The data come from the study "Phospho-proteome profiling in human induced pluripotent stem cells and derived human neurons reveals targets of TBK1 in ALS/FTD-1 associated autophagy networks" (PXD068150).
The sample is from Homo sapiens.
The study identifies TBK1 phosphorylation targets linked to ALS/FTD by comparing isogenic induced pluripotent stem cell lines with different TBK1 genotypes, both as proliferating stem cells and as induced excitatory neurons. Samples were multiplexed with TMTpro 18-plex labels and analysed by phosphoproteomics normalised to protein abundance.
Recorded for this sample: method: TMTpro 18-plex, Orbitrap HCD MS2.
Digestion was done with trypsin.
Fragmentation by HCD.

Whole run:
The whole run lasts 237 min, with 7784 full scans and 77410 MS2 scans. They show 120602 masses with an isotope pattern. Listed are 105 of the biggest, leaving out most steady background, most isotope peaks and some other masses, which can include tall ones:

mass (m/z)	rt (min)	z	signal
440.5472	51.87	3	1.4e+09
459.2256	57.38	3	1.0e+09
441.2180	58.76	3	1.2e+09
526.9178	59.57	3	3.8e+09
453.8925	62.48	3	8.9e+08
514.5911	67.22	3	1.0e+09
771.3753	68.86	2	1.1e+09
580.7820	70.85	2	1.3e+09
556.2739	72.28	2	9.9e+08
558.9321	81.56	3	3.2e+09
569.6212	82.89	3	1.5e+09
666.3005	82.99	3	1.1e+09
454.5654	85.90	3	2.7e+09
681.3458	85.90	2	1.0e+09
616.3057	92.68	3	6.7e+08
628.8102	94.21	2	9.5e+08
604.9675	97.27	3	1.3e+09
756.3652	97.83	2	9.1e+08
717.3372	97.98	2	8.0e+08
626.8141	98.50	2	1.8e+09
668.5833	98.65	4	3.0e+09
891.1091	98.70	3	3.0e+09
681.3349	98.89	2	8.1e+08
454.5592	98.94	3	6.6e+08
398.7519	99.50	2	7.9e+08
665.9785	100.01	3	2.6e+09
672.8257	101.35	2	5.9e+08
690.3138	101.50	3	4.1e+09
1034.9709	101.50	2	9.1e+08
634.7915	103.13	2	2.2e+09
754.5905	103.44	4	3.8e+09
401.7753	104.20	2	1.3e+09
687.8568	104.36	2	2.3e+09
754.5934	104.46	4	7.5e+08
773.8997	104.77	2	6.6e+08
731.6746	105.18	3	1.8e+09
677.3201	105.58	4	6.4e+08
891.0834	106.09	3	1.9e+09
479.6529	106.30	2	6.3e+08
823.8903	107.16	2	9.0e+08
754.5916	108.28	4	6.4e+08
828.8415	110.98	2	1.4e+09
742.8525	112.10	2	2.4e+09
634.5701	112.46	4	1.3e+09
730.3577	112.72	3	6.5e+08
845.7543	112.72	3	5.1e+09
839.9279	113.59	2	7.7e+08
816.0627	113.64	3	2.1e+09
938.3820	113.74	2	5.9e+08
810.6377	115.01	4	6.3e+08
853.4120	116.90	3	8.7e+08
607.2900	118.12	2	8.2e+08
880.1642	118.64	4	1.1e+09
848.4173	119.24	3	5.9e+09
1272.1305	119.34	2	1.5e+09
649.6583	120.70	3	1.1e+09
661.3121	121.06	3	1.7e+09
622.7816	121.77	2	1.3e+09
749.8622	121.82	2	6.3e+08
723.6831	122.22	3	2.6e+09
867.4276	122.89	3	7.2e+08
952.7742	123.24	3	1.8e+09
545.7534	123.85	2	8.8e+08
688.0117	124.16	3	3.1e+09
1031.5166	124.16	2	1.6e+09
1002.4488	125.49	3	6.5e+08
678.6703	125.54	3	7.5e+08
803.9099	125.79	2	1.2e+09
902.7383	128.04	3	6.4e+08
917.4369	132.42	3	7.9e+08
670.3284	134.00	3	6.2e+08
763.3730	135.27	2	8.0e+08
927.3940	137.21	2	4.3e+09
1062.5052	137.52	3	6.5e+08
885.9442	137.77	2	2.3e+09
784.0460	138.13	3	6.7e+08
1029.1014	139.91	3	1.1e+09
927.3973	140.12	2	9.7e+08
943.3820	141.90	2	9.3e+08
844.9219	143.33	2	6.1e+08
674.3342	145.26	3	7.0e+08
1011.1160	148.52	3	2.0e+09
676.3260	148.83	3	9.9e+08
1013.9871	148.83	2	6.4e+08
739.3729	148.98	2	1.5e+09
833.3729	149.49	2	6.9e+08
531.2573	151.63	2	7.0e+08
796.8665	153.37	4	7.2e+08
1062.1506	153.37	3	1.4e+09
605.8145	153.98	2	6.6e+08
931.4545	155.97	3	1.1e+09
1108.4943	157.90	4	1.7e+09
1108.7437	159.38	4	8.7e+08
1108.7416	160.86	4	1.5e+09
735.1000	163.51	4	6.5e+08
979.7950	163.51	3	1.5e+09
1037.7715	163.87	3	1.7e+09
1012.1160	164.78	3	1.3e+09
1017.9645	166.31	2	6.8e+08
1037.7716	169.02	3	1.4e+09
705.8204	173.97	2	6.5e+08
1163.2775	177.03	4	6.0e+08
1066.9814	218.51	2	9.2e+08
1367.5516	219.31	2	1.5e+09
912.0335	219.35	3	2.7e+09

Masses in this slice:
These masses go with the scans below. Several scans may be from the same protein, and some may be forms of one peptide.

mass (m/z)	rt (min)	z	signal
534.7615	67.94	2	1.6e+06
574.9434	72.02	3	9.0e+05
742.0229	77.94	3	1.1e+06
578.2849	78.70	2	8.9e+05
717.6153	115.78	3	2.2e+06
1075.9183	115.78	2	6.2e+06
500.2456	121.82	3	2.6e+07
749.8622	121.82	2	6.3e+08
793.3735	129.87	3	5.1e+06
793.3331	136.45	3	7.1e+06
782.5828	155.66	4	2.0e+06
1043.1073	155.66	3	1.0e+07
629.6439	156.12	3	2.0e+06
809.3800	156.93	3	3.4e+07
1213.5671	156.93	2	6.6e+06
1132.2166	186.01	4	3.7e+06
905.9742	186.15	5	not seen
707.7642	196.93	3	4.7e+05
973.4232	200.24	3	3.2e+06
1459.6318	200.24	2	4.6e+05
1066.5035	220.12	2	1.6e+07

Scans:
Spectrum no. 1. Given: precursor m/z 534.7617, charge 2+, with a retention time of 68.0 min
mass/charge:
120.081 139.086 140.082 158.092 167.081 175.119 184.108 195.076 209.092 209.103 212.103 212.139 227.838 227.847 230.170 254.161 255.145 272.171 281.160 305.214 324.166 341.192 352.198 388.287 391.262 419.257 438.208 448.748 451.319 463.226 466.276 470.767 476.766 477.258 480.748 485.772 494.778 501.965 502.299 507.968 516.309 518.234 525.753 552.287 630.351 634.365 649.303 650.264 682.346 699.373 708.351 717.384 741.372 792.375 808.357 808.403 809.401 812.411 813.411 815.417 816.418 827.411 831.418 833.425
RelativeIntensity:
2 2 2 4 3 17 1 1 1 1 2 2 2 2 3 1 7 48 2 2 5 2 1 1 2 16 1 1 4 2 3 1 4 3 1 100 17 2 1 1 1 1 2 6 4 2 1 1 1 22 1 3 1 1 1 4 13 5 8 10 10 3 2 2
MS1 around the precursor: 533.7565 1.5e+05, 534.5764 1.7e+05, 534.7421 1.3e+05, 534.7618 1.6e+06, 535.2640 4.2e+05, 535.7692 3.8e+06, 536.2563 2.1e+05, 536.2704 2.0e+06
Candidates, best first:
#1 (tmtpro)-NPGGS(ph)PR | 0.98
Source protein: Glutamate receptor ionotropic, delta-1 (GRID1, Q9ULK0)
Fragment ions:
m/z 175.119: y1
m/z 272.171: y2
m/z 650.264: y6
m/z 419.257: b1
m/z 516.309: b2
m/z 630.351: b4
m/z 158.092: y1-NH3
m/z 254.161: y2-H2O
m/z 255.145: y2-NH3
m/z 341.192: y3-H3PO4
m/z 552.287: y6-H3PO4
m/z 699.373: b5-H3PO4
m/z 391.262: a1
m/z 485.772: parent-H3PO4++
m/z 525.753: parent-H2O++
m/z 212.103: internal-PGG
m/z 305.214: tag ion

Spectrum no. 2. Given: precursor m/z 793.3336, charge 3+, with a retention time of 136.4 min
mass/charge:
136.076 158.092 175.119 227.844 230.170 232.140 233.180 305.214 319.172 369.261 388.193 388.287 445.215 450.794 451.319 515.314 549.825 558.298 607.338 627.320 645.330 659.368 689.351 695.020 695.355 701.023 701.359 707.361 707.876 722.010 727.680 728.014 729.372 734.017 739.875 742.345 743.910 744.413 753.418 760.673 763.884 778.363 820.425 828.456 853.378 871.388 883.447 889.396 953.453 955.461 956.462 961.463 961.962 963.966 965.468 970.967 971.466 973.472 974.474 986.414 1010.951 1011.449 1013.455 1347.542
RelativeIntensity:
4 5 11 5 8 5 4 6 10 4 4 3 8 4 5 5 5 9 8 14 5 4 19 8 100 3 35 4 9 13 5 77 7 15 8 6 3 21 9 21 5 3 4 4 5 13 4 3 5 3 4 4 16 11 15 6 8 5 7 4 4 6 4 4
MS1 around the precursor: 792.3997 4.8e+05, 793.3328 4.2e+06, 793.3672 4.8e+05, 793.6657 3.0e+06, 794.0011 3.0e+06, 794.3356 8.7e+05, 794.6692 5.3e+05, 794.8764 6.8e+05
Candidates, best first:
#1 (tmtpro)-K(tmtpro)YES(ph)DEDS(ph)LGS(ph)SGR | 0.95
Source protein: Eukaryotic elongation factor 2 kinase (EEF2K, O00418)
Fragment ions:
m/z 175.119: y1
m/z 232.140: y2
m/z 319.172: y3
m/z 369.261: b1++
m/z 450.794: b2++
m/z 515.314: b3++
m/z 778.363: b7++
m/z 158.092: y1-NH3
m/z 388.193: y4-H3PO4
m/z 445.215: y5-H3PO4
m/z 558.298: y6-H3PO4
m/z 549.825: b4-H3PO4++
m/z 607.338: b5-H3PO4++
m/z 729.372: b7-H3PO4++
m/z 760.673: parent-H3PO4+++
m/z 136.076: Y immonium
m/z 305.214: tag ion

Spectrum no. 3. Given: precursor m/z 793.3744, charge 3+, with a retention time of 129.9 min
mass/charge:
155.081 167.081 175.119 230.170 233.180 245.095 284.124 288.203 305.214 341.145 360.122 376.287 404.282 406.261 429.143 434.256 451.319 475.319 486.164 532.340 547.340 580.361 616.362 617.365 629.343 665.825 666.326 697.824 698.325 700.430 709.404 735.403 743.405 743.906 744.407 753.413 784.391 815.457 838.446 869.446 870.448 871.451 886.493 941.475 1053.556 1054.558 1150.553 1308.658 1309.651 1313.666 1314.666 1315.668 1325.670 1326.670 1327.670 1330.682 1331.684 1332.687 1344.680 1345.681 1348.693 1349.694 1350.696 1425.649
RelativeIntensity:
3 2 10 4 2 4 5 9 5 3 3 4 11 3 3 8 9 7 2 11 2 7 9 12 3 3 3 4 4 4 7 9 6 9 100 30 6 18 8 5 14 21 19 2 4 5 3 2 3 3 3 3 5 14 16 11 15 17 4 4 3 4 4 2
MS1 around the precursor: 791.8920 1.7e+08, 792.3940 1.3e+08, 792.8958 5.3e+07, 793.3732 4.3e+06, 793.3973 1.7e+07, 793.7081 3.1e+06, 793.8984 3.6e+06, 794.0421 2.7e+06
Candidates, best first:
#1 (tmtpro)-VAGPADAPM(ox)DS(ph)GAEEEK(tmtpro) | 0.99
Source protein: Histone-lysine N-methyltransferase, H3 lysine-79 specific (DOT1L, Q8TEK3)
Fragment ions:
m/z 451.319: y1
m/z 580.361: y2
m/z 709.404: y3
m/z 838.446: y4
m/z 404.282: b1
m/z 475.319: b2
m/z 532.340: b3
m/z 700.430: b5
m/z 815.457: b6
m/z 886.493: b7
m/z 1150.553: y8-H3PO4
m/z 697.824: y10-H3PO4++
m/z 376.287: a1
m/z 284.124: internal-PAD
m/z 341.145: internal-GPAD
m/z 360.122: internal-PM(ox)D
m/z 305.214: tag ion
m/z 698.325: y10-H3PO4++ isotope

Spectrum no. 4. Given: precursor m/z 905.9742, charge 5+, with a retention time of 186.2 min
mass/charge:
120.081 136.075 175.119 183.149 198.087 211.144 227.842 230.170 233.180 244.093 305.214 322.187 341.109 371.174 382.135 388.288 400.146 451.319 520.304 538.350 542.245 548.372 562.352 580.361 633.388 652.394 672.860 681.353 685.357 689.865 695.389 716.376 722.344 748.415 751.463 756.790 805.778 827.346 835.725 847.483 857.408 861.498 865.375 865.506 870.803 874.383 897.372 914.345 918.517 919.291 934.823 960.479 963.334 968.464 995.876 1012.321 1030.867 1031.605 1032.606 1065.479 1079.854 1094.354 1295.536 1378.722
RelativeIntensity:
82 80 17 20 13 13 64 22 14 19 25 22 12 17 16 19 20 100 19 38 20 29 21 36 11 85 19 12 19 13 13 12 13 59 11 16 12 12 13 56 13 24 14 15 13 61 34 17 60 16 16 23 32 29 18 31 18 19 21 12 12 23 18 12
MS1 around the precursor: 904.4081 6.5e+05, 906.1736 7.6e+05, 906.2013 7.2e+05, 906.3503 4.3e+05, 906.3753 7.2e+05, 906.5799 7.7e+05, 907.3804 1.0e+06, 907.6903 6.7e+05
Candidates, best first:
#1 (tmtpro)-AGHDGDS(ph)DGDS(ph)DDEEGYFIC(cam)PITDDPSSNQNVNSK(tmtpro) | 0.90
Source protein: Eukaryotic elongation factor 2 kinase (EEF2K, O00418)
Fragment ions:
m/z 451.319: y1
m/z 538.350: y2
m/z 652.394: y3
m/z 751.463: y4
m/z 865.506: y5
m/z 1378.722: y10
m/z 689.865: y10++
m/z 960.479: y15++
m/z 685.357: b4
m/z 857.408: b6
m/z 919.291: b14++
m/z 1012.321: b16++
m/z 681.353: y10-NH3++
m/z 805.778: b13-H3PO4++
m/z 934.823: b15-H3PO4++
m/z 963.334: b16-H3PO4++
m/z 371.174: internal-IC(cam)P
m/z 542.245: internal-PITDD
m/z 120.081: F immonium
m/z 136.075: Y immonium
m/z 305.214: tag ion

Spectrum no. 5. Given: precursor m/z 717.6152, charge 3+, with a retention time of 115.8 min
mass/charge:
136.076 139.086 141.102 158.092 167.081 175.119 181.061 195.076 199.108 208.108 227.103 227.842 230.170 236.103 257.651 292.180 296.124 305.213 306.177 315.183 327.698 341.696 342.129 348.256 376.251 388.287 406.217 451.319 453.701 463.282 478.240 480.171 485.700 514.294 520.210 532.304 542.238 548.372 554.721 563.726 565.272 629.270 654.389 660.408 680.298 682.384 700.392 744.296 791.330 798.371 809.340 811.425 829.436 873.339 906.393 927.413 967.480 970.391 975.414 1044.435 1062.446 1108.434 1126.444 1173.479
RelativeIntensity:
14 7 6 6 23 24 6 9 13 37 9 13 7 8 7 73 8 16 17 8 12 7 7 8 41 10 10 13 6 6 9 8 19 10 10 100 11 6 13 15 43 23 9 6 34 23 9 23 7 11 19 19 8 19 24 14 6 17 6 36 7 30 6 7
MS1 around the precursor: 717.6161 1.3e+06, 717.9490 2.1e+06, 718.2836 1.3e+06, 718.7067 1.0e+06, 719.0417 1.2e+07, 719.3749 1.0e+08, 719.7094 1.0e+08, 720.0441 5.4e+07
Candidates, best first:
#1 (tmtpro)-ASS(ph)PAESS(ph)PEDSGYM(ox)R | 0.95
Source protein: Insulin receptor substrate 2 (IRS2, Q9Y4H2)
Fragment ions:
m/z 175.119: y1
m/z 542.238: y4
m/z 629.270: y5
m/z 744.296: y6
m/z 873.339: y7
m/z 970.391: y8
m/z 485.700: y8++
m/z 376.251: b1
m/z 463.282: b2
m/z 798.371: b5
m/z 927.413: b6
m/z 158.092: y1-NH3
m/z 478.240: y4-CH4SO
m/z 565.272: y5-CH4SO
m/z 680.298: y6-CH4SO
m/z 809.340: y7-CH4SO
m/z 906.393: y8-CH4SO
m/z 453.701: y8-CH4SO++
m/z 520.210: y9-H3PO4++
m/z 1126.444: y10-H3PO4
m/z 563.726: y10-H3PO4++
m/z 532.304: b3-H3PO4
m/z 700.392: b5-H3PO4
m/z 829.436: b6-H3PO4
m/z 348.256: a1
m/z 342.129: internal-PED
m/z 136.076: Y immonium
m/z 305.213: tag ion

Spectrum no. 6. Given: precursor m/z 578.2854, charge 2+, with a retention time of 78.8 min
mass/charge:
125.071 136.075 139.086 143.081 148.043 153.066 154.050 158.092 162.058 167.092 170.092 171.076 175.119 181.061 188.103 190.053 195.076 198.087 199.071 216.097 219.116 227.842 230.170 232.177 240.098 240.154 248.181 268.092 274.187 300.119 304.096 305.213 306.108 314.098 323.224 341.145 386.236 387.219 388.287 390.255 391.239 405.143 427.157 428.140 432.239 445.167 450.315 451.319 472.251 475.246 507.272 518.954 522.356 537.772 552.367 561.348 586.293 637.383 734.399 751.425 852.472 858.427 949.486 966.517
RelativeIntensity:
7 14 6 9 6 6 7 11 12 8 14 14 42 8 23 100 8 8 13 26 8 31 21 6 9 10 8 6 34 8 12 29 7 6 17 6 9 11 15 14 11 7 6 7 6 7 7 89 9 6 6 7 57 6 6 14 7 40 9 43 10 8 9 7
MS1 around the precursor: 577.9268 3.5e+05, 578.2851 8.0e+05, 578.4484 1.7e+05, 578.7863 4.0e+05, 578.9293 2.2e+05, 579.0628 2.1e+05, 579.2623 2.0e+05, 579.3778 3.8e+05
Candidates, best first:
#1 (ac)-M(ox)NTNDAK(tmtpro) | 0.99
Source protein: Adenylate kinase isoenzyme 5 (AK5, Q9Y6K8)
Fragment ions:
m/z 451.319: y1
m/z 522.356: y2
m/z 637.383: y3
m/z 751.425: y4
m/z 852.472: y5
m/z 966.517: y6
m/z 190.053: b1
m/z 304.096: b2
m/z 405.143: b3
m/z 734.399: y4-NH3
m/z 949.486: y6-NH3
m/z 475.246: y6-NH3++
m/z 240.098: b2-CH4SO
m/z 341.145: b3-CH4SO
m/z 162.058: a1
m/z 188.103: internal-NT-CO
m/z 198.087: internal-NT-H2O
m/z 216.097: internal-NT
m/z 445.167: internal-NTND
m/z 305.213: tag ion

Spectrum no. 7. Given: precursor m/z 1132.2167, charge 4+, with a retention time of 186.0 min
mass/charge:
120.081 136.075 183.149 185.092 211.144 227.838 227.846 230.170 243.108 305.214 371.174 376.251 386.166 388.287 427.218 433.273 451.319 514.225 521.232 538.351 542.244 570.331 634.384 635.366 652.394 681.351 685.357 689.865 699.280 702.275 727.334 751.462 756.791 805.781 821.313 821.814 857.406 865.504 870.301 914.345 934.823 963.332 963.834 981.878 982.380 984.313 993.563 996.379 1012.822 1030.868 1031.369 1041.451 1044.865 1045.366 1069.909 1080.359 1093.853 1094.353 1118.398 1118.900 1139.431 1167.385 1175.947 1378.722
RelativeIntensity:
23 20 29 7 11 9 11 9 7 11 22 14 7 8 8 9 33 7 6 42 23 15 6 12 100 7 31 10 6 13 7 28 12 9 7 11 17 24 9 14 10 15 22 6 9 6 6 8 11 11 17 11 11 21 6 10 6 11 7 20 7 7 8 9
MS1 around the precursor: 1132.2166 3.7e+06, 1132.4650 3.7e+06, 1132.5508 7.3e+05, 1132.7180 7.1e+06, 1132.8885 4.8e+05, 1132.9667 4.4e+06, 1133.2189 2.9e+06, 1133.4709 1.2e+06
The same neutral mass as scan 4, in a different charge state and at about the same time. Shared peaks include that scan's b6, y1, y2, y3, y4, y5, y10 and y10++.
Candidates, best first:
#1 (tmtpro)-AGHDGDS(ph)DGDS(ph)DDEEGYFIC(cam)PITDDPSSNQNVNSK(tmtpro) | 0.99
Source protein: Eukaryotic elongation factor 2 kinase (EEF2K, O00418)
Fragment ions:
m/z 451.319: y1
m/z 538.351: y2
m/z 652.394: y3
m/z 751.462: y4
m/z 865.504: y5
m/z 993.563: y6
m/z 1378.722: y10
m/z 689.865: y10++
m/z 376.251: b1
m/z 433.273: b2
m/z 570.331: b3
m/z 685.357: b4
m/z 857.406: b6
m/z 1139.431: b8
m/z 1093.853: b17++
m/z 1167.385: b18++
m/z 634.384: y3-H2O
m/z 635.366: y3-NH3
m/z 681.351: y10-NH3++
m/z 1041.451: b8-H3PO4
m/z 521.232: b8-H3PO4++
m/z 805.781: b13-H3PO4++
m/z 870.301: b14-H3PO4++
m/z 934.823: b15-H3PO4++
m/z 963.332: b16-H3PO4++
m/z 1044.865: b17-H3PO4++
m/z 1118.398: b18-H3PO4++
m/z 183.149: internal-PI-CO
m/z 185.092: internal-PS
m/z 211.144: internal-PI
m/z 243.108: internal-NQ
m/z 371.174: internal-IC(cam)P
m/z 386.166: internal-PSSN
m/z 427.218: internal-PITD
m/z 514.225: internal-PSSNQ
m/z 542.244: internal-PITDD
m/z 120.081: F immonium
m/z 136.075: Y immonium
m/z 305.214: tag ion
m/z 963.834: b16-H3PO4++ isotope
m/z 1045.366: b17-H3PO4++ isotope
m/z 1094.353: b17++ isotope

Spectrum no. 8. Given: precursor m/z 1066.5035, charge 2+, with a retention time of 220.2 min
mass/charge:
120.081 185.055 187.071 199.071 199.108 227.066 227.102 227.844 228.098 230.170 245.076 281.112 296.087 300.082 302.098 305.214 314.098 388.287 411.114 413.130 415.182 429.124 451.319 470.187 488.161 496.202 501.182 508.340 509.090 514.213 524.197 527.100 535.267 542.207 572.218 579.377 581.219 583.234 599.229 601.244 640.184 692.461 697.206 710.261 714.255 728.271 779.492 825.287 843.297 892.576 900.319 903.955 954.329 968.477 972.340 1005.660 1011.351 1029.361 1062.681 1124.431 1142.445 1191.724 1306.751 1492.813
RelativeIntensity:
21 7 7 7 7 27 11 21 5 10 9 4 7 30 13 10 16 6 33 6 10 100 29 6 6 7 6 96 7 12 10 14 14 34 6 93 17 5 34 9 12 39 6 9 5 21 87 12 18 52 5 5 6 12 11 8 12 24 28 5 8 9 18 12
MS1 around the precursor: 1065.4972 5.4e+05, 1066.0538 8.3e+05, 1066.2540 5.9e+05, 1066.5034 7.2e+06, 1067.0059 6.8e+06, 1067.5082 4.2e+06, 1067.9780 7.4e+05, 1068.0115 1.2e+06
Candidates, best first:
#1 (ac)-SDS(ph)DLGEDEGLLSLAGK(tmtpro) | 0.75
#2 (ac)-S(ph)DSDLGEDEGLLSLAGK(tmtpro) | 0.25
Source protein: Homeobox protein TGIF2 (TGIF2, Q9GZN2)
Fragment ions, taking the likeliest candidate:
m/z 451.319: y1
m/z 508.340: y2
m/z 579.377: y3
m/z 692.461: y4
m/z 779.492: y5
m/z 892.576: y6
m/z 1005.660: y7
m/z 1062.681: y8
m/z 1191.724: y9
m/z 1306.751: y10
m/z 1492.813: y12
m/z 245.076: b2
m/z 527.100: b4
m/z 640.184: b5
m/z 697.206: b6
m/z 227.066: b2-H2O
m/z 314.098: b3-H3PO4
m/z 429.124: b4-H3PO4
m/z 509.090: b4-H2O
m/z 542.207: b5-H3PO4
m/z 599.229: b6-H3PO4
m/z 728.271: b7-H3PO4
m/z 843.297: b8-H3PO4
m/z 972.340: b9-H3PO4
m/z 1029.361: b10-H3PO4
m/z 1142.445: b11-H3PO4
m/z 187.071: internal-GE
m/z 302.098: internal-GED
m/z 415.182: internal-DLGE
m/z 305.214: tag ion

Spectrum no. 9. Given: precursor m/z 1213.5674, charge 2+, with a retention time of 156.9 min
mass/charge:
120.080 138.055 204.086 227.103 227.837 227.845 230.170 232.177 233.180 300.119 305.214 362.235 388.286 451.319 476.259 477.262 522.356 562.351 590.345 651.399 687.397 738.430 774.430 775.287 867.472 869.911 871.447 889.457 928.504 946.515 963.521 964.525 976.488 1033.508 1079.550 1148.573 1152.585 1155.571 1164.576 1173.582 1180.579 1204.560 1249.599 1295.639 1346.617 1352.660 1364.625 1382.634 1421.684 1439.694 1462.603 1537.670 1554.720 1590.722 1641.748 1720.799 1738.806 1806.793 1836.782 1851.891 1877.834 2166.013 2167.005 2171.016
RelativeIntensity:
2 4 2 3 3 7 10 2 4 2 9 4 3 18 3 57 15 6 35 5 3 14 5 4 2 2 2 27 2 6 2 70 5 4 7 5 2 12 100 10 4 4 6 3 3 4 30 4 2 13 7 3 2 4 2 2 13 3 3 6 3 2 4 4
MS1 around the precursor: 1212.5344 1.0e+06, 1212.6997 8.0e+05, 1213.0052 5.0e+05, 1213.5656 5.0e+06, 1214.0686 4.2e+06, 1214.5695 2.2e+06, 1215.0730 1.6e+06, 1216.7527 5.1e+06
Candidates, best first:
#1 (tmtpro)-GDLPSDSGFS(ph)DPESEAK(tmtpro) | 0.99
Source protein: Histone-lysine N-methyltransferase, H3 lysine-79 specific (DOT1L, Q8TEK3)
Fragment ions:
m/z 451.319: y1
m/z 522.356: y2
m/z 651.399: y3
m/z 738.430: y4
m/z 867.472: y5
m/z 964.525: y6
m/z 1079.550: y7
m/z 1537.670: y11
m/z 1836.782: y14
m/z 362.235: b1
m/z 477.262: b2
m/z 590.345: b3
m/z 687.397: b4
m/z 774.430: b5
m/z 889.457: b6
m/z 976.488: b7
m/z 1033.508: b8
m/z 1180.579: b9
m/z 1462.603: b11
m/z 946.515: y6-H2O
m/z 1148.573: y8-H3PO4
m/z 1295.639: y9-H3PO4
m/z 1352.660: y10-H3PO4
m/z 1439.694: y11-H3PO4
m/z 1554.720: y12-H3PO4
m/z 1641.748: y13-H3PO4
m/z 1738.806: y14-H3PO4
m/z 869.911: y14-H3PO4++
m/z 1851.891: y15-H3PO4
m/z 871.447: b6-H2O
m/z 1249.599: b10-H3PO4
m/z 1364.625: b11-H3PO4
m/z 1590.722: b13-H3PO4
m/z 1806.793: b15-H3PO4
m/z 1877.834: b16-H3PO4
m/z 562.351: a3
m/z 1152.585: a9
m/z 1164.576: parent-H3PO4++
m/z 1204.560: parent-H2O++
m/z 227.103: internal-PE
m/z 300.119: internal-PSD
m/z 120.080: F immonium
m/z 305.214: tag ion

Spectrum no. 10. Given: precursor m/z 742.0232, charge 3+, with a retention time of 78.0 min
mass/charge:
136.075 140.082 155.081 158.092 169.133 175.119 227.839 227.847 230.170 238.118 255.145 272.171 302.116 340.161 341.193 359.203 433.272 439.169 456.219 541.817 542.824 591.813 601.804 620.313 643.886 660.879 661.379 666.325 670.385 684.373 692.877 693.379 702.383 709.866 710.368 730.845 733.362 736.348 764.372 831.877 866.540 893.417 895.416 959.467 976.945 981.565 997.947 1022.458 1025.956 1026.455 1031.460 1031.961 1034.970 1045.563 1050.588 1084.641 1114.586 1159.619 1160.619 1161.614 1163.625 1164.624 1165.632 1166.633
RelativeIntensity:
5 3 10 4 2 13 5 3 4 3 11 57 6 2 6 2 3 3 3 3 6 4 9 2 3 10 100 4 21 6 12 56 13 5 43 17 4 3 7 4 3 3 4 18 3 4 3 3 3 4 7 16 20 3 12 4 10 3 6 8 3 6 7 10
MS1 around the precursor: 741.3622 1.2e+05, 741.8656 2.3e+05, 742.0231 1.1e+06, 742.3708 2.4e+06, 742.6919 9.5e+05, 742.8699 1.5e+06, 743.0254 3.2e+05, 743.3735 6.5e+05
Candidates, best first:
#1 (tmtpro)-QESDEESRPQNANYPR | 0.99
Source protein: Transcription intermediary factor 1-alpha (TRIM24, O15164)
Fragment ions:
m/z 175.119: y1
m/z 272.171: y2
m/z 620.313: y5
m/z 959.467: y8
m/z 601.804: y10++
m/z 666.325: y11++
m/z 730.845: y12++
m/z 831.877: y14++
m/z 433.272: b1
m/z 764.372: b4
m/z 893.417: b5
m/z 1022.458: b6
m/z 895.416: b13++
m/z 976.945: b14++
m/z 158.092: y1-NH3
m/z 255.145: y2-NH3
m/z 736.348: parent-NH3+++
m/z 340.161: internal-PQN
m/z 341.193: internal-SRP
m/z 136.075: Y immonium

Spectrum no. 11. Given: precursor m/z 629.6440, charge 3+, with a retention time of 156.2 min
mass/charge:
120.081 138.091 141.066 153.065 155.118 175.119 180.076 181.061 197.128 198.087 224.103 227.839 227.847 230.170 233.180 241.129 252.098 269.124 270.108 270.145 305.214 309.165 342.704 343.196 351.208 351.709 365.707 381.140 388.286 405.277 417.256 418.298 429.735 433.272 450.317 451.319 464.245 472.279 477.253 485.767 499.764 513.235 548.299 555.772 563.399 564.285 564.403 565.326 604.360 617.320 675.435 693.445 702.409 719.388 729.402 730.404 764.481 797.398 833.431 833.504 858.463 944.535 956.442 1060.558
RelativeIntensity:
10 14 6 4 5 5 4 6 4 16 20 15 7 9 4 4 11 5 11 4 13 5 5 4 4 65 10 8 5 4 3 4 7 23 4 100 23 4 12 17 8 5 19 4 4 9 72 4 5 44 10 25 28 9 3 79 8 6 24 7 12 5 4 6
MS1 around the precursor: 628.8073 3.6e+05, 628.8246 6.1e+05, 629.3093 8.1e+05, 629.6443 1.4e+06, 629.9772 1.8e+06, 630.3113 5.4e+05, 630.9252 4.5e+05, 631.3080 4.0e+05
Candidates, best first:
#1 (tmtpro)-QDS(ph)IQS(ph)AELK(tmtpro) | 0.99
Source protein: Isoform 3 of Fibroblast growth factor 13 (FGF13, Q92913-3)
Fragment ions:
m/z 451.319: y1
m/z 564.403: y2
m/z 693.445: y3
m/z 764.481: y4
m/z 433.272: b1
m/z 548.299: b2
m/z 956.442: b5
m/z 675.435: y3-H2O
m/z 833.504: y5-H3PO4
m/z 417.256: y5-H3PO4++
m/z 617.320: b3-H3PO4
m/z 730.404: b4-H3PO4
m/z 858.463: b5-H3PO4
m/z 405.277: a1
m/z 305.214: tag ion

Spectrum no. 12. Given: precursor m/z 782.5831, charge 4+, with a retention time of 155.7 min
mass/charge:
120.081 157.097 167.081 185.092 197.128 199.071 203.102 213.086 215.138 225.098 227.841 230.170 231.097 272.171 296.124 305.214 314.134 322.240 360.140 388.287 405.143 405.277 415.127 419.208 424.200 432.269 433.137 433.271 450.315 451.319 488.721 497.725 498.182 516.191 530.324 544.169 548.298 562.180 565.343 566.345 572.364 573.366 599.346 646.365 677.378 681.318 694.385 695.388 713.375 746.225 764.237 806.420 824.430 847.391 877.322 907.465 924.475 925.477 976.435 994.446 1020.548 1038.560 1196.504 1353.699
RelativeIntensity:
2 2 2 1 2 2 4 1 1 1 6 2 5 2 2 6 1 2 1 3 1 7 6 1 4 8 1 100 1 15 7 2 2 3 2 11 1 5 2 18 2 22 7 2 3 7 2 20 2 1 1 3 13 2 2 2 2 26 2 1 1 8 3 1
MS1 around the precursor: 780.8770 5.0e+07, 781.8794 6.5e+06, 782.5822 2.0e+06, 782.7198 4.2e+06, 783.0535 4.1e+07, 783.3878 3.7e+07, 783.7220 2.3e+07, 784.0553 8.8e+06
Candidates, best first:
#1 (tmtpro)-NESEDNK(tmtpro)FS(ph)DDS(ph)DDDFVQPR | 0.40
#2 (tmtpro)-NES(ph)EDNK(tmtpro)FS(ph)DDSDDDFVQPR | 0.15
Source protein: Transcription intermediary factor 1-alpha (TRIM24, O15164), if the peptide is right
Fragment ions, taking the likeliest candidate:
m/z 272.171: y2
m/z 646.365: y5
m/z 548.298: b2
m/z 713.375: b7++
m/z 976.435: b6-NH3
m/z 120.081: F immonium
m/z 305.214: tag ion

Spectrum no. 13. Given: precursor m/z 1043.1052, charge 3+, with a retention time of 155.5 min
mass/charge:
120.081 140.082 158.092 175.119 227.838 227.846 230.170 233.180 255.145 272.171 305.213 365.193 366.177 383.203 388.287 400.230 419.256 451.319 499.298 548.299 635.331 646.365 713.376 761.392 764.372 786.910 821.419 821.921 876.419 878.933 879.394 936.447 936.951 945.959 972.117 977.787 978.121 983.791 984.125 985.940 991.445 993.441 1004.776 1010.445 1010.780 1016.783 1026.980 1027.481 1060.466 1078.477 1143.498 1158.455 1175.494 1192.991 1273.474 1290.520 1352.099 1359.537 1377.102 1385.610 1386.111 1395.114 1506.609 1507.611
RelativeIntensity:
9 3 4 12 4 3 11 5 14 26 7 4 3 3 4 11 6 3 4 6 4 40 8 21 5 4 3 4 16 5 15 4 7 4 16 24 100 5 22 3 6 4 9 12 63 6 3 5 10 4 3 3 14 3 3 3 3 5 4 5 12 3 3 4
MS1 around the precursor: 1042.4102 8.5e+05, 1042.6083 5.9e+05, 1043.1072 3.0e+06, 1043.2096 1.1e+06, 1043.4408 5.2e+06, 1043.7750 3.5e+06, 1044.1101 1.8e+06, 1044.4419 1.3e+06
Candidates, best first:
#1 (tmtpro)-NESEDNK(tmtpro)FS(ph)DDS(ph)DDDFVQPR | 0.99
Source protein: Transcription intermediary factor 1-alpha (TRIM24, O15164)
Fragment ions:
m/z 175.119: y1
m/z 272.171: y2
m/z 400.230: y3
m/z 499.298: y4
m/z 646.365: y5
m/z 761.392: y6
m/z 876.419: y7
m/z 991.445: y8
m/z 1273.474: y10
m/z 419.256: b1
m/z 548.299: b2
m/z 635.331: b3
m/z 764.372: b4
m/z 879.394: b5
m/z 993.441: b6
m/z 713.376: b7++
m/z 786.910: b8++
m/z 158.092: y1-NH3
m/z 255.145: y2-NH3
m/z 383.203: y3-NH3
m/z 1060.466: y9-H3PO4
m/z 1175.494: y10-H3PO4
m/z 821.419: b9-H3PO4++
m/z 878.933: b10-H3PO4++
m/z 936.447: b11-H3PO4++
m/z 1010.445: parent-H3PO4+++
m/z 120.081: F immonium
m/z 305.213: tag ion
m/z 821.921: b9-H3PO4++ isotope
m/z 936.951: b11-H3PO4++ isotope

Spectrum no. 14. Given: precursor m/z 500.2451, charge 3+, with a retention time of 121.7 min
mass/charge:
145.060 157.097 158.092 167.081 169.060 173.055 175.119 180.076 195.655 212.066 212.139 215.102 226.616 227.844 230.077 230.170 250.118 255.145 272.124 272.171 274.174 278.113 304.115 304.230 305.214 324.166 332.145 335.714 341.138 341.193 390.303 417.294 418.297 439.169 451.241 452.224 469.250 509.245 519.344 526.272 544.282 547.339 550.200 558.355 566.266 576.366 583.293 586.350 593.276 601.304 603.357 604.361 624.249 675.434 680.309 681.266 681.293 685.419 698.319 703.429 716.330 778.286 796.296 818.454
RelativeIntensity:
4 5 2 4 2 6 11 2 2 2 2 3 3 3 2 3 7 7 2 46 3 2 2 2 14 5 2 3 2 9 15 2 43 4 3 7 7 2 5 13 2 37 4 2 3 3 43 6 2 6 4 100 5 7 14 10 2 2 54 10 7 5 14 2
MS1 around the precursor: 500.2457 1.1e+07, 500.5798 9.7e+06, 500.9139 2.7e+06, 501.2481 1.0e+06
Candidates, best first:
#1 (tmtpro)-LEGVDGGQS(ph)PR | 0.99
Source protein: Eukaryotic elongation factor 2 kinase (EEF2K, O00418)
Fragment ions:
m/z 175.119: y1
m/z 272.171: y2
m/z 439.169: y3
m/z 624.249: y5
m/z 681.266: y6
m/z 341.138: y6++
m/z 796.296: y7
m/z 418.297: b1
m/z 547.339: b2
m/z 604.361: b3
m/z 703.429: b4
m/z 818.454: b5
m/z 158.092: y1-NH3
m/z 255.145: y2-NH3
m/z 341.193: y3-H3PO4
m/z 469.250: y4-H3PO4
m/z 550.200: y4-NH3
m/z 526.272: y5-H3PO4
m/z 304.115: y5-NH3++
m/z 583.293: y6-H3PO4
m/z 698.319: y7-H3PO4
m/z 778.286: y7-H2O
m/z 586.350: b3-H2O
m/z 685.419: b4-H2O
m/z 390.303: a1
m/z 519.344: a2
m/z 576.366: a3
m/z 675.434: a4
m/z 145.060: internal-DG-CO
m/z 157.097: internal-GV
m/z 173.055: internal-DG
m/z 215.102: internal-VD
m/z 230.077: internal-DGG
m/z 272.124: internal-GVD
m/z 305.214: tag ion

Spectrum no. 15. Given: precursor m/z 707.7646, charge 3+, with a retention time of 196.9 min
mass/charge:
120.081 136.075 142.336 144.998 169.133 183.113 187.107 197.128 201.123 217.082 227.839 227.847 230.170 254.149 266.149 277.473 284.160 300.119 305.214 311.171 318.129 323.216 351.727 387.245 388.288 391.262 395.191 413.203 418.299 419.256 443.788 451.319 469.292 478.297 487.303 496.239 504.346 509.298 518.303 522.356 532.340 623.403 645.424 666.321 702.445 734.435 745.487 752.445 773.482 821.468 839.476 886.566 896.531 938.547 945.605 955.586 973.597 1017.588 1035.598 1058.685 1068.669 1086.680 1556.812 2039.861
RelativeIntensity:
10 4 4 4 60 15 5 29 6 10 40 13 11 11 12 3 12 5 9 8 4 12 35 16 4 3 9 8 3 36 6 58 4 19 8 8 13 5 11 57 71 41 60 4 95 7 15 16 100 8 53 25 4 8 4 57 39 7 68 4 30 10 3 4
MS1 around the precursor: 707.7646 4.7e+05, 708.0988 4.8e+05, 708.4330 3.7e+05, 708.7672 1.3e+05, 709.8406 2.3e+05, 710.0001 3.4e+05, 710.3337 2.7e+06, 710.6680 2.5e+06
Candidates, best first:
#1 (tmtpro)-NLLGALSLPVSETAK(tmtpro) | 0.99
Source protein: 1-phosphatidylinositol 4,5-bisphosphate phosphodiesterase eta-1 (PLCH1, Q4KWH8)
Fragment ions:
m/z 451.319: y1
m/z 522.356: y2
m/z 623.403: y3
m/z 752.445: y4
m/z 839.476: y5
m/z 938.547: y6
m/z 1035.598: y7
m/z 518.303: y7++
m/z 419.256: b1
m/z 532.340: b2
m/z 645.424: b3
m/z 702.445: b4
m/z 773.482: b5
m/z 886.566: b6
m/z 973.597: b7
m/z 1086.680: b8
m/z 734.435: y4-H2O
m/z 821.468: y5-H2O
m/z 1017.588: y7-H2O
m/z 509.298: y7-H2O++
m/z 955.586: b7-H2O
m/z 1068.669: b8-H2O
m/z 391.262: a1
m/z 504.346: a2
m/z 745.487: a5
m/z 945.605: a7
m/z 1058.685: a8
m/z 169.133: internal-PV-CO
m/z 183.113: internal-LS-H2O
m/z 187.107: internal-VS
m/z 197.128: internal-PV
m/z 201.123: internal-LS
m/z 217.082: internal-SE
m/z 266.149: internal-PVS-H2O
m/z 284.160: internal-PVS
m/z 300.119: internal-SET-H2O
m/z 318.129: internal-SET
m/z 413.203: internal-PVSE
m/z 305.214: tag ion

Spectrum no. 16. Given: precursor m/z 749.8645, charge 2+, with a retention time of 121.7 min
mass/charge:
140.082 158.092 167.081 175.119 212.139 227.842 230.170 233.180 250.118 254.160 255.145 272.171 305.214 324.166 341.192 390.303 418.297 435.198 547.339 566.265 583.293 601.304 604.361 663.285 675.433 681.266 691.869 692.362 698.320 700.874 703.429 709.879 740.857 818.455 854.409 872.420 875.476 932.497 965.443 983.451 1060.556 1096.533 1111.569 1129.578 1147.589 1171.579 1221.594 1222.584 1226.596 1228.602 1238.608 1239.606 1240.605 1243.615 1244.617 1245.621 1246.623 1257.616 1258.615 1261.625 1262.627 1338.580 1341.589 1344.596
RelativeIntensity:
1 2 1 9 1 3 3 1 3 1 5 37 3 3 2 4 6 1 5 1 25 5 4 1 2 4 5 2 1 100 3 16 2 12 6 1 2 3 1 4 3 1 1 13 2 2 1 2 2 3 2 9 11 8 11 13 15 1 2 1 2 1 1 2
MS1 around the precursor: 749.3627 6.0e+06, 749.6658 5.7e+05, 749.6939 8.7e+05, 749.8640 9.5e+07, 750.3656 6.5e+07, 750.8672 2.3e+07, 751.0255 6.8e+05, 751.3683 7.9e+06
Same neutral mass as scan 14, in a different charge state and at about the same time. The peaks in common include that scan's b1, b2, b3, b4, b5, y1, y2 and y6.
Candidates, best first:
#1 (tmtpro)-LEGVDGGQS(ph)PR | 0.99
Source protein: Eukaryotic elongation factor 2 kinase (EEF2K, O00418)
Fragment ions:
m/z 175.119: y1
m/z 272.171: y2
m/z 681.266: y6
m/z 418.297: b1
m/z 547.339: b2
m/z 604.361: b3
m/z 703.429: b4
m/z 818.455: b5
m/z 875.476: b6
m/z 932.497: b7
m/z 1060.556: b8
m/z 158.092: y1-NH3
m/z 254.160: y2-H2O
m/z 255.145: y2-NH3
m/z 341.192: y3-H3PO4
m/z 583.293: y6-H3PO4
m/z 698.320: y7-H3PO4
m/z 854.409: y9-H3PO4
m/z 983.451: y10-H3PO4
m/z 1129.578: b9-H3PO4
m/z 390.303: a1
m/z 675.433: a4
m/z 700.874: parent-H3PO4++
m/z 740.857: parent-H2O++
m/z 305.214: tag ion

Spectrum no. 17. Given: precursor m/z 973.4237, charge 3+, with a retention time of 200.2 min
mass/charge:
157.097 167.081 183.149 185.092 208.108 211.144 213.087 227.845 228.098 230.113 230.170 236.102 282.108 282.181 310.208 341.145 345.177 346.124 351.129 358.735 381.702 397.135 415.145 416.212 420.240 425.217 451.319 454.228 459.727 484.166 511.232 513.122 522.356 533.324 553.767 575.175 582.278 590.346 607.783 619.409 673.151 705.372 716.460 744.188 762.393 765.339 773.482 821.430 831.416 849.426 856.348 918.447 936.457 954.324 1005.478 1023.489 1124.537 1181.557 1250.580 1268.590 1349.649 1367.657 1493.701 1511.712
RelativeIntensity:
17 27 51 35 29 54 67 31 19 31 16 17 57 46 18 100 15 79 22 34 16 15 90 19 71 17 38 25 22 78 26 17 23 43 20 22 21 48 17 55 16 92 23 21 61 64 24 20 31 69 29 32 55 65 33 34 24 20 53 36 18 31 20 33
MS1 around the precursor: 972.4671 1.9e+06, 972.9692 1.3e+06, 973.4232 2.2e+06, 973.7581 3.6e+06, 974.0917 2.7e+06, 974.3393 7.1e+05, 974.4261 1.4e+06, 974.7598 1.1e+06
Candidates, best first:
#1 (tmtpro)-DLGDGSSSTGSVGSPDQLPLAC(cam)S(ph)PDD | 0.99
Source protein: Coiled-coil domain-containing protein 85B (CCDC85B, Q15834)
Fragment ions:
m/z 346.124: y3
m/z 513.122: y4
m/z 673.151: y5
m/z 744.188: y6
m/z 954.324: y8
m/z 420.240: b1
m/z 533.324: b2
m/z 590.346: b3
m/z 705.372: b4
m/z 762.393: b5
m/z 849.426: b6
m/z 936.457: b7
m/z 1023.489: b8
m/z 1124.537: b9
m/z 1181.557: b10
m/z 1268.590: b11
m/z 1367.657: b12
m/z 1511.712: b14
m/z 415.145: y4-H3PO4
m/z 575.175: y5-H3PO4
m/z 856.348: y8-H3PO4
m/z 831.416: b6-H2O
m/z 918.447: b7-H2O
m/z 1005.478: b8-H2O
m/z 1250.580: b11-H2O
m/z 1349.649: b12-H2O
m/z 1493.701: b14-H2O
m/z 821.430: a6
m/z 157.097: internal-VG
m/z 167.081: internal-SP-H2O
m/z 183.149: internal-LP-CO
m/z 185.092: internal-SP
m/z 211.144: internal-LP
m/z 213.087: internal-PD
m/z 282.181: internal-PLA
m/z 341.145: internal-PDQ
m/z 345.177: internal-TGSV
m/z 454.228: internal-PDQL

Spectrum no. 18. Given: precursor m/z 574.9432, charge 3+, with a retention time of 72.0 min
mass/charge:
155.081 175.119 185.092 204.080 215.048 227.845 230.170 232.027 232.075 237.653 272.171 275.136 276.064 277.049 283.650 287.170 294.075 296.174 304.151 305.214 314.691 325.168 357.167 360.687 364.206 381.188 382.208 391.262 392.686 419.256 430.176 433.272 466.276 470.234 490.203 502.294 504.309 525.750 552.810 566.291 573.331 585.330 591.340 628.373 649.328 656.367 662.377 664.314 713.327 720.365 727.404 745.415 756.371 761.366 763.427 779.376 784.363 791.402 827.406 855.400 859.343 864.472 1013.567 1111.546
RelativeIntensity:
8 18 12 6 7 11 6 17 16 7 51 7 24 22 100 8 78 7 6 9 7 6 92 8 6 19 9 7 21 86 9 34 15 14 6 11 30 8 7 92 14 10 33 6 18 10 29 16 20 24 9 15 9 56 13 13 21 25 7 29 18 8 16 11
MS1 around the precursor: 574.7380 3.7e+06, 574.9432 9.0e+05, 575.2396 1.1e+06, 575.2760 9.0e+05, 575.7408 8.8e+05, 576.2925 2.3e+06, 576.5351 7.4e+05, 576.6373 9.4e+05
Candidates, best first:
#1 (tmtpro)-QASATTPGHES(ph)PR | 0.99
Source protein: Protein bassoon (BSN, Q9UPA5)
Fragment ions:
m/z 175.119: y1
m/z 272.171: y2
m/z 859.343: y7
m/z 430.176: y7++
m/z 433.272: b1
m/z 504.309: b2
m/z 591.340: b3
m/z 662.377: b4
m/z 763.427: b5
m/z 864.472: b6
m/z 470.234: y4-H3PO4
m/z 304.151: y5-H3PO4++
m/z 664.314: y6-H3PO4
m/z 761.366: y7-H3PO4
m/z 381.188: y7-H3PO4++
m/z 573.331: b3-H2O
m/z 745.415: b5-H2O
m/z 305.214: tag ion

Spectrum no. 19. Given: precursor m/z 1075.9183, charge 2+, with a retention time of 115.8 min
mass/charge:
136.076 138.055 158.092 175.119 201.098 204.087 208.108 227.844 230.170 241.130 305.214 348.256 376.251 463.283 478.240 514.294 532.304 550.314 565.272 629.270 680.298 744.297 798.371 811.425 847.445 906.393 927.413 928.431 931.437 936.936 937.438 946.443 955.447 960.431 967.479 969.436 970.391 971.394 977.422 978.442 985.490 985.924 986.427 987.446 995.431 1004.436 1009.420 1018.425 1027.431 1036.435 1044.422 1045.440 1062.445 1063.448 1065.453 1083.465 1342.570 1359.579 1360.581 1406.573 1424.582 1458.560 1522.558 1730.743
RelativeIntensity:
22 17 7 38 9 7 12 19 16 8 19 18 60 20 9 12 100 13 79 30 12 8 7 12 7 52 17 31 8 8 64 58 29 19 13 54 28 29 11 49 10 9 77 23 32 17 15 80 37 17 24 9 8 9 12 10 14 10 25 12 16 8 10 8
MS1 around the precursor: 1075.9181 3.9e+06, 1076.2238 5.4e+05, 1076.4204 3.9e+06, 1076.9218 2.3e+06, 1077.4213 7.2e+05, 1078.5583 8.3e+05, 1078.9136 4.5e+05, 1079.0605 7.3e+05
The same neutral mass as scan 5, in a different charge state and at about the same time. The peaks in common include scan 5's b1, b2, b5, b6, y1, y5, y6 and y8.
Candidates, best first:
#1 (tmtpro)-ASS(ph)PAESS(ph)PEDSGYM(ox)R | 0.55
#2 (tmtpro)-ASSPAES(ph)S(ph)PEDSGYM(ox)R | 0.30
#3 (tmtpro)-ASS(ph)PAES(ph)SPEDSGYM(ox)R | 0.15
Source protein: Insulin receptor substrate 2 (IRS2, Q9Y4H2)
Fragment ions, taking the likeliest candidate:
m/z 175.119: y1
m/z 629.270: y5
m/z 744.297: y6
m/z 970.391: y8
m/z 376.251: b1
m/z 463.283: b2
m/z 798.371: b5
m/z 927.413: b6
m/z 1522.558: b11
m/z 158.092: y1-NH3
m/z 478.240: y4-CH4SO
m/z 565.272: y5-CH4SO
m/z 680.298: y6-CH4SO
m/z 906.393: y8-CH4SO
m/z 532.304: b3-H3PO4
m/z 1083.465: b8-H3PO4
m/z 1424.582: b11-H3PO4
m/z 348.256: a1
m/z 136.076: Y immonium
m/z 305.214: tag ion
m/z 971.394: y8 isotope

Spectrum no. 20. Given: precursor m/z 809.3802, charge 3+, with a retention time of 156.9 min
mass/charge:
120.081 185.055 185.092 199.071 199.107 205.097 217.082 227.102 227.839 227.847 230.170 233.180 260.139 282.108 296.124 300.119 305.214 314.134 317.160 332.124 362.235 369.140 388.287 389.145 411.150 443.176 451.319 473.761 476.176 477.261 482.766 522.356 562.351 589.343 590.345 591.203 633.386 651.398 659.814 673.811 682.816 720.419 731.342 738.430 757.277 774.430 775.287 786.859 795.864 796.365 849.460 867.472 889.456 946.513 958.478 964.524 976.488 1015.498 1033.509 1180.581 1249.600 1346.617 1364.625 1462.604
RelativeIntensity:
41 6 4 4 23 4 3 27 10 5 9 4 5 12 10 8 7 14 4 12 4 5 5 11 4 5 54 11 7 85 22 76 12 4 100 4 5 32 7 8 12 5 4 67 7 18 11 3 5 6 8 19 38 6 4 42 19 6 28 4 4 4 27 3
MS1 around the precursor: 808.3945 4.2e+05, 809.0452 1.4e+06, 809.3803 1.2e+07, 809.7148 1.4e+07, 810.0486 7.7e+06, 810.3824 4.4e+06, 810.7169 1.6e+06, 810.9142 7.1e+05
The same neutral mass as scan 9, in a different charge state and at about the same time. The peaks in common include that scan's b9, b11, y1, y2, y3, y4, y5 and y6.
Candidates, best first:
#1 (tmtpro)-GDLPSDSGFS(ph)DPESEAK(tmtpro) | 0.99
Source protein: Histone-lysine N-methyltransferase, H3 lysine-79 specific (DOT1L, Q8TEK3)
Fragment ions:
m/z 451.319: y1
m/z 522.356: y2
m/z 651.398: y3
m/z 738.430: y4
m/z 867.472: y5
m/z 964.524: y6
m/z 482.766: y6++
m/z 362.235: b1
m/z 477.261: b2
m/z 590.345: b3
m/z 774.430: b5
m/z 889.456: b6
m/z 976.488: b7
m/z 1033.509: b8
m/z 1180.581: b9
m/z 1462.604: b11
m/z 633.386: y3-H2O
m/z 720.419: y4-H2O
m/z 849.460: y5-H2O
m/z 946.513: y6-H2O
m/z 473.761: y6-H2O++
m/z 958.478: b7-H2O
m/z 1015.498: b8-H2O
m/z 1249.600: b10-H3PO4
m/z 1364.625: b11-H3PO4
m/z 562.351: a3
m/z 185.092: internal-PS
m/z 199.071: internal-ES-H2O
m/z 199.107: internal-PE-CO
m/z 205.097: internal-GF
m/z 217.082: internal-ES
m/z 227.102: internal-PE
m/z 282.108: internal-PSD-H2O
m/z 296.124: internal-PES-H2O
m/z 300.119: internal-PSD
m/z 314.134: internal-PES
m/z 443.176: internal-PESE
m/z 120.081: F immonium
m/z 305.214: tag ion

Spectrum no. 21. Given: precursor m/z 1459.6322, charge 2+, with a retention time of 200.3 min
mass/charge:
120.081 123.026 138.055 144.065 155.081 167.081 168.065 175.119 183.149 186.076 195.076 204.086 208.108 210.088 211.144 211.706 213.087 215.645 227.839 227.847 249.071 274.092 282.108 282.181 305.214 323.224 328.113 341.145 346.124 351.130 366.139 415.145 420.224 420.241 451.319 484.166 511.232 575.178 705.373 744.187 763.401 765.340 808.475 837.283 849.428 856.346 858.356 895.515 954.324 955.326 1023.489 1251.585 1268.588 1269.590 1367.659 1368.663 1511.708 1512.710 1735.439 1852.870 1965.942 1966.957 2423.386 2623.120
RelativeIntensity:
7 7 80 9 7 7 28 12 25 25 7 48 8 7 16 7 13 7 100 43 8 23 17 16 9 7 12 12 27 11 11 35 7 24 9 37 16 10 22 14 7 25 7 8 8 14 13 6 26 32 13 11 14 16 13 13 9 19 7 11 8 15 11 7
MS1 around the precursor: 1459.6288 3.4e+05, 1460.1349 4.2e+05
Same neutral mass as scan 17, in a different charge state and at about the same time. Recurring here: scan 17's b6, b8, b11, b12, b14, y3, y6 and y8.
Candidates, best first:
#1 (tmtpro)-DLGDGSSSTGSVGSPDQLPLAC(cam)S(ph)PDD | 0.99
Source protein: Coiled-coil domain-containing protein 85B (CCDC85B, Q15834)
Fragment ions:
m/z 249.071: y2
m/z 346.124: y3
m/z 744.187: y6
m/z 954.324: y8
m/z 420.241: b1
m/z 705.373: b4
m/z 849.428: b6
m/z 1023.489: b8
m/z 1268.588: b11
m/z 1367.659: b12
m/z 1511.708: b14
m/z 328.113: y3-H2O
m/z 415.145: y4-H3PO4
m/z 575.178: y5-H3PO4
m/z 856.346: y8-H3PO4
m/z 282.181: internal-PLA
m/z 341.145: internal-PDQ
m/z 305.214: tag ion
m/z 1269.590: b11 isotope
m/z 1368.663: b12 isotope

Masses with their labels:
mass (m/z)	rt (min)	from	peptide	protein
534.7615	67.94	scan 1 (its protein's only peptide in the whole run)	(tmtpro)-NPGGS(ph)PR	GRID1 (rests on one peptide)
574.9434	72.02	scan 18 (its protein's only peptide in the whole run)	(tmtpro)-QASATTPGHES(ph)PR	BSN (rests on one peptide)
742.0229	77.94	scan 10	(tmtpro)-QESDEESRPQNANYPR	TRIM24
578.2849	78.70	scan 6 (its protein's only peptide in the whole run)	(ac)-M(ox)NTNDAK(tmtpro)	AK5 (rests on one peptide)
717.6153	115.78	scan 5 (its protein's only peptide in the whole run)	(tmtpro)-ASS(ph)PAESS(ph)PEDSGYM(ox)R	IRS2 (rests on one peptide)
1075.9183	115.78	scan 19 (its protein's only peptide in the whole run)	(tmtpro)-ASS(ph)PAESS(ph)PEDSGYM(ox)R (site uncertain)	IRS2 (rests on one peptide)
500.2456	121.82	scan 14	(tmtpro)-LEGVDGGQS(ph)PR	EEF2K
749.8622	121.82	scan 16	(tmtpro)-LEGVDGGQS(ph)PR	EEF2K
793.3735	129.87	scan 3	(tmtpro)-VAGPADAPM(ox)DS(ph)GAEEEK(tmtpro)	DOT1L
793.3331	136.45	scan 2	(tmtpro)-K(tmtpro)YES(ph)DEDS(ph)LGS(ph)SGR	EEF2K
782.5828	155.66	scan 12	(tmtpro)-NESEDNK(tmtpro)FS(ph)DDS(ph)DDDFVQPR (only a guess)	TRIM24, if the peptide is right
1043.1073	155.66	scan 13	(tmtpro)-NESEDNK(tmtpro)FS(ph)DDS(ph)DDDFVQPR	TRIM24
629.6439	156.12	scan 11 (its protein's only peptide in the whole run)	(tmtpro)-QDS(ph)IQS(ph)AELK(tmtpro)	FGF13 (rests on one peptide)
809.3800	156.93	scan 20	(tmtpro)-GDLPSDSGFS(ph)DPESEAK(tmtpro)	DOT1L
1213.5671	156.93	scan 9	(tmtpro)-GDLPSDSGFS(ph)DPESEAK(tmtpro)	DOT1L
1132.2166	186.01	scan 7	(tmtpro)-AGHDGDS(ph)DGDS(ph)DDEEGYFIC(cam)PITDDPSSNQNVNSK(tmtpro)	EEF2K
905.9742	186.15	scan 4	(tmtpro)-AGHDGDS(ph)DGDS(ph)DDEEGYFIC(cam)PITDDPSSNQNVNSK(tmtpro)	EEF2K
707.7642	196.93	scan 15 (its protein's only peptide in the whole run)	(tmtpro)-NLLGALSLPVSETAK(tmtpro)	PLCH1 (rests on one peptide)
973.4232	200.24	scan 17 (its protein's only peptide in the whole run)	(tmtpro)-DLGDGSSSTGSVGSPDQLPLAC(cam)S(ph)PDD	CCDC85B (rests on one peptide)
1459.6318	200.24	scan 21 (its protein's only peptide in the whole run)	(tmtpro)-DLGDGSSSTGSVGSPDQLPLAC(cam)S(ph)PDD	CCDC85B (rests on one peptide)
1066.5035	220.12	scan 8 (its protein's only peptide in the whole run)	(ac)-SDS(ph)DLGEDEGLLSLAGK(tmtpro) (site uncertain)	TGIF2 (rests on one peptide)

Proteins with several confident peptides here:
- Scans 2, 4, 7, 14 and 16: 3 peptides of Eukaryotic elongation factor 2 kinase (EEF2K, O00418). These scans cover residues 10-55 and 467-480 of its 725 residues.
- Scans 3, 9 and 20: 2 peptides of Histone-lysine N-methyltransferase, H3 lysine-79 specific (DOT1L, Q8TEK3). These scans cover residues 364-380 and 1026-1042 of its 1537 residues.
- Scans 10 and 13: 2 peptides of Transcription intermediary factor 1-alpha (TRIM24, O15164). These scans cover residues 742-757 and 1017-1036 of its 1050 residues. Scan 12 may belong here too.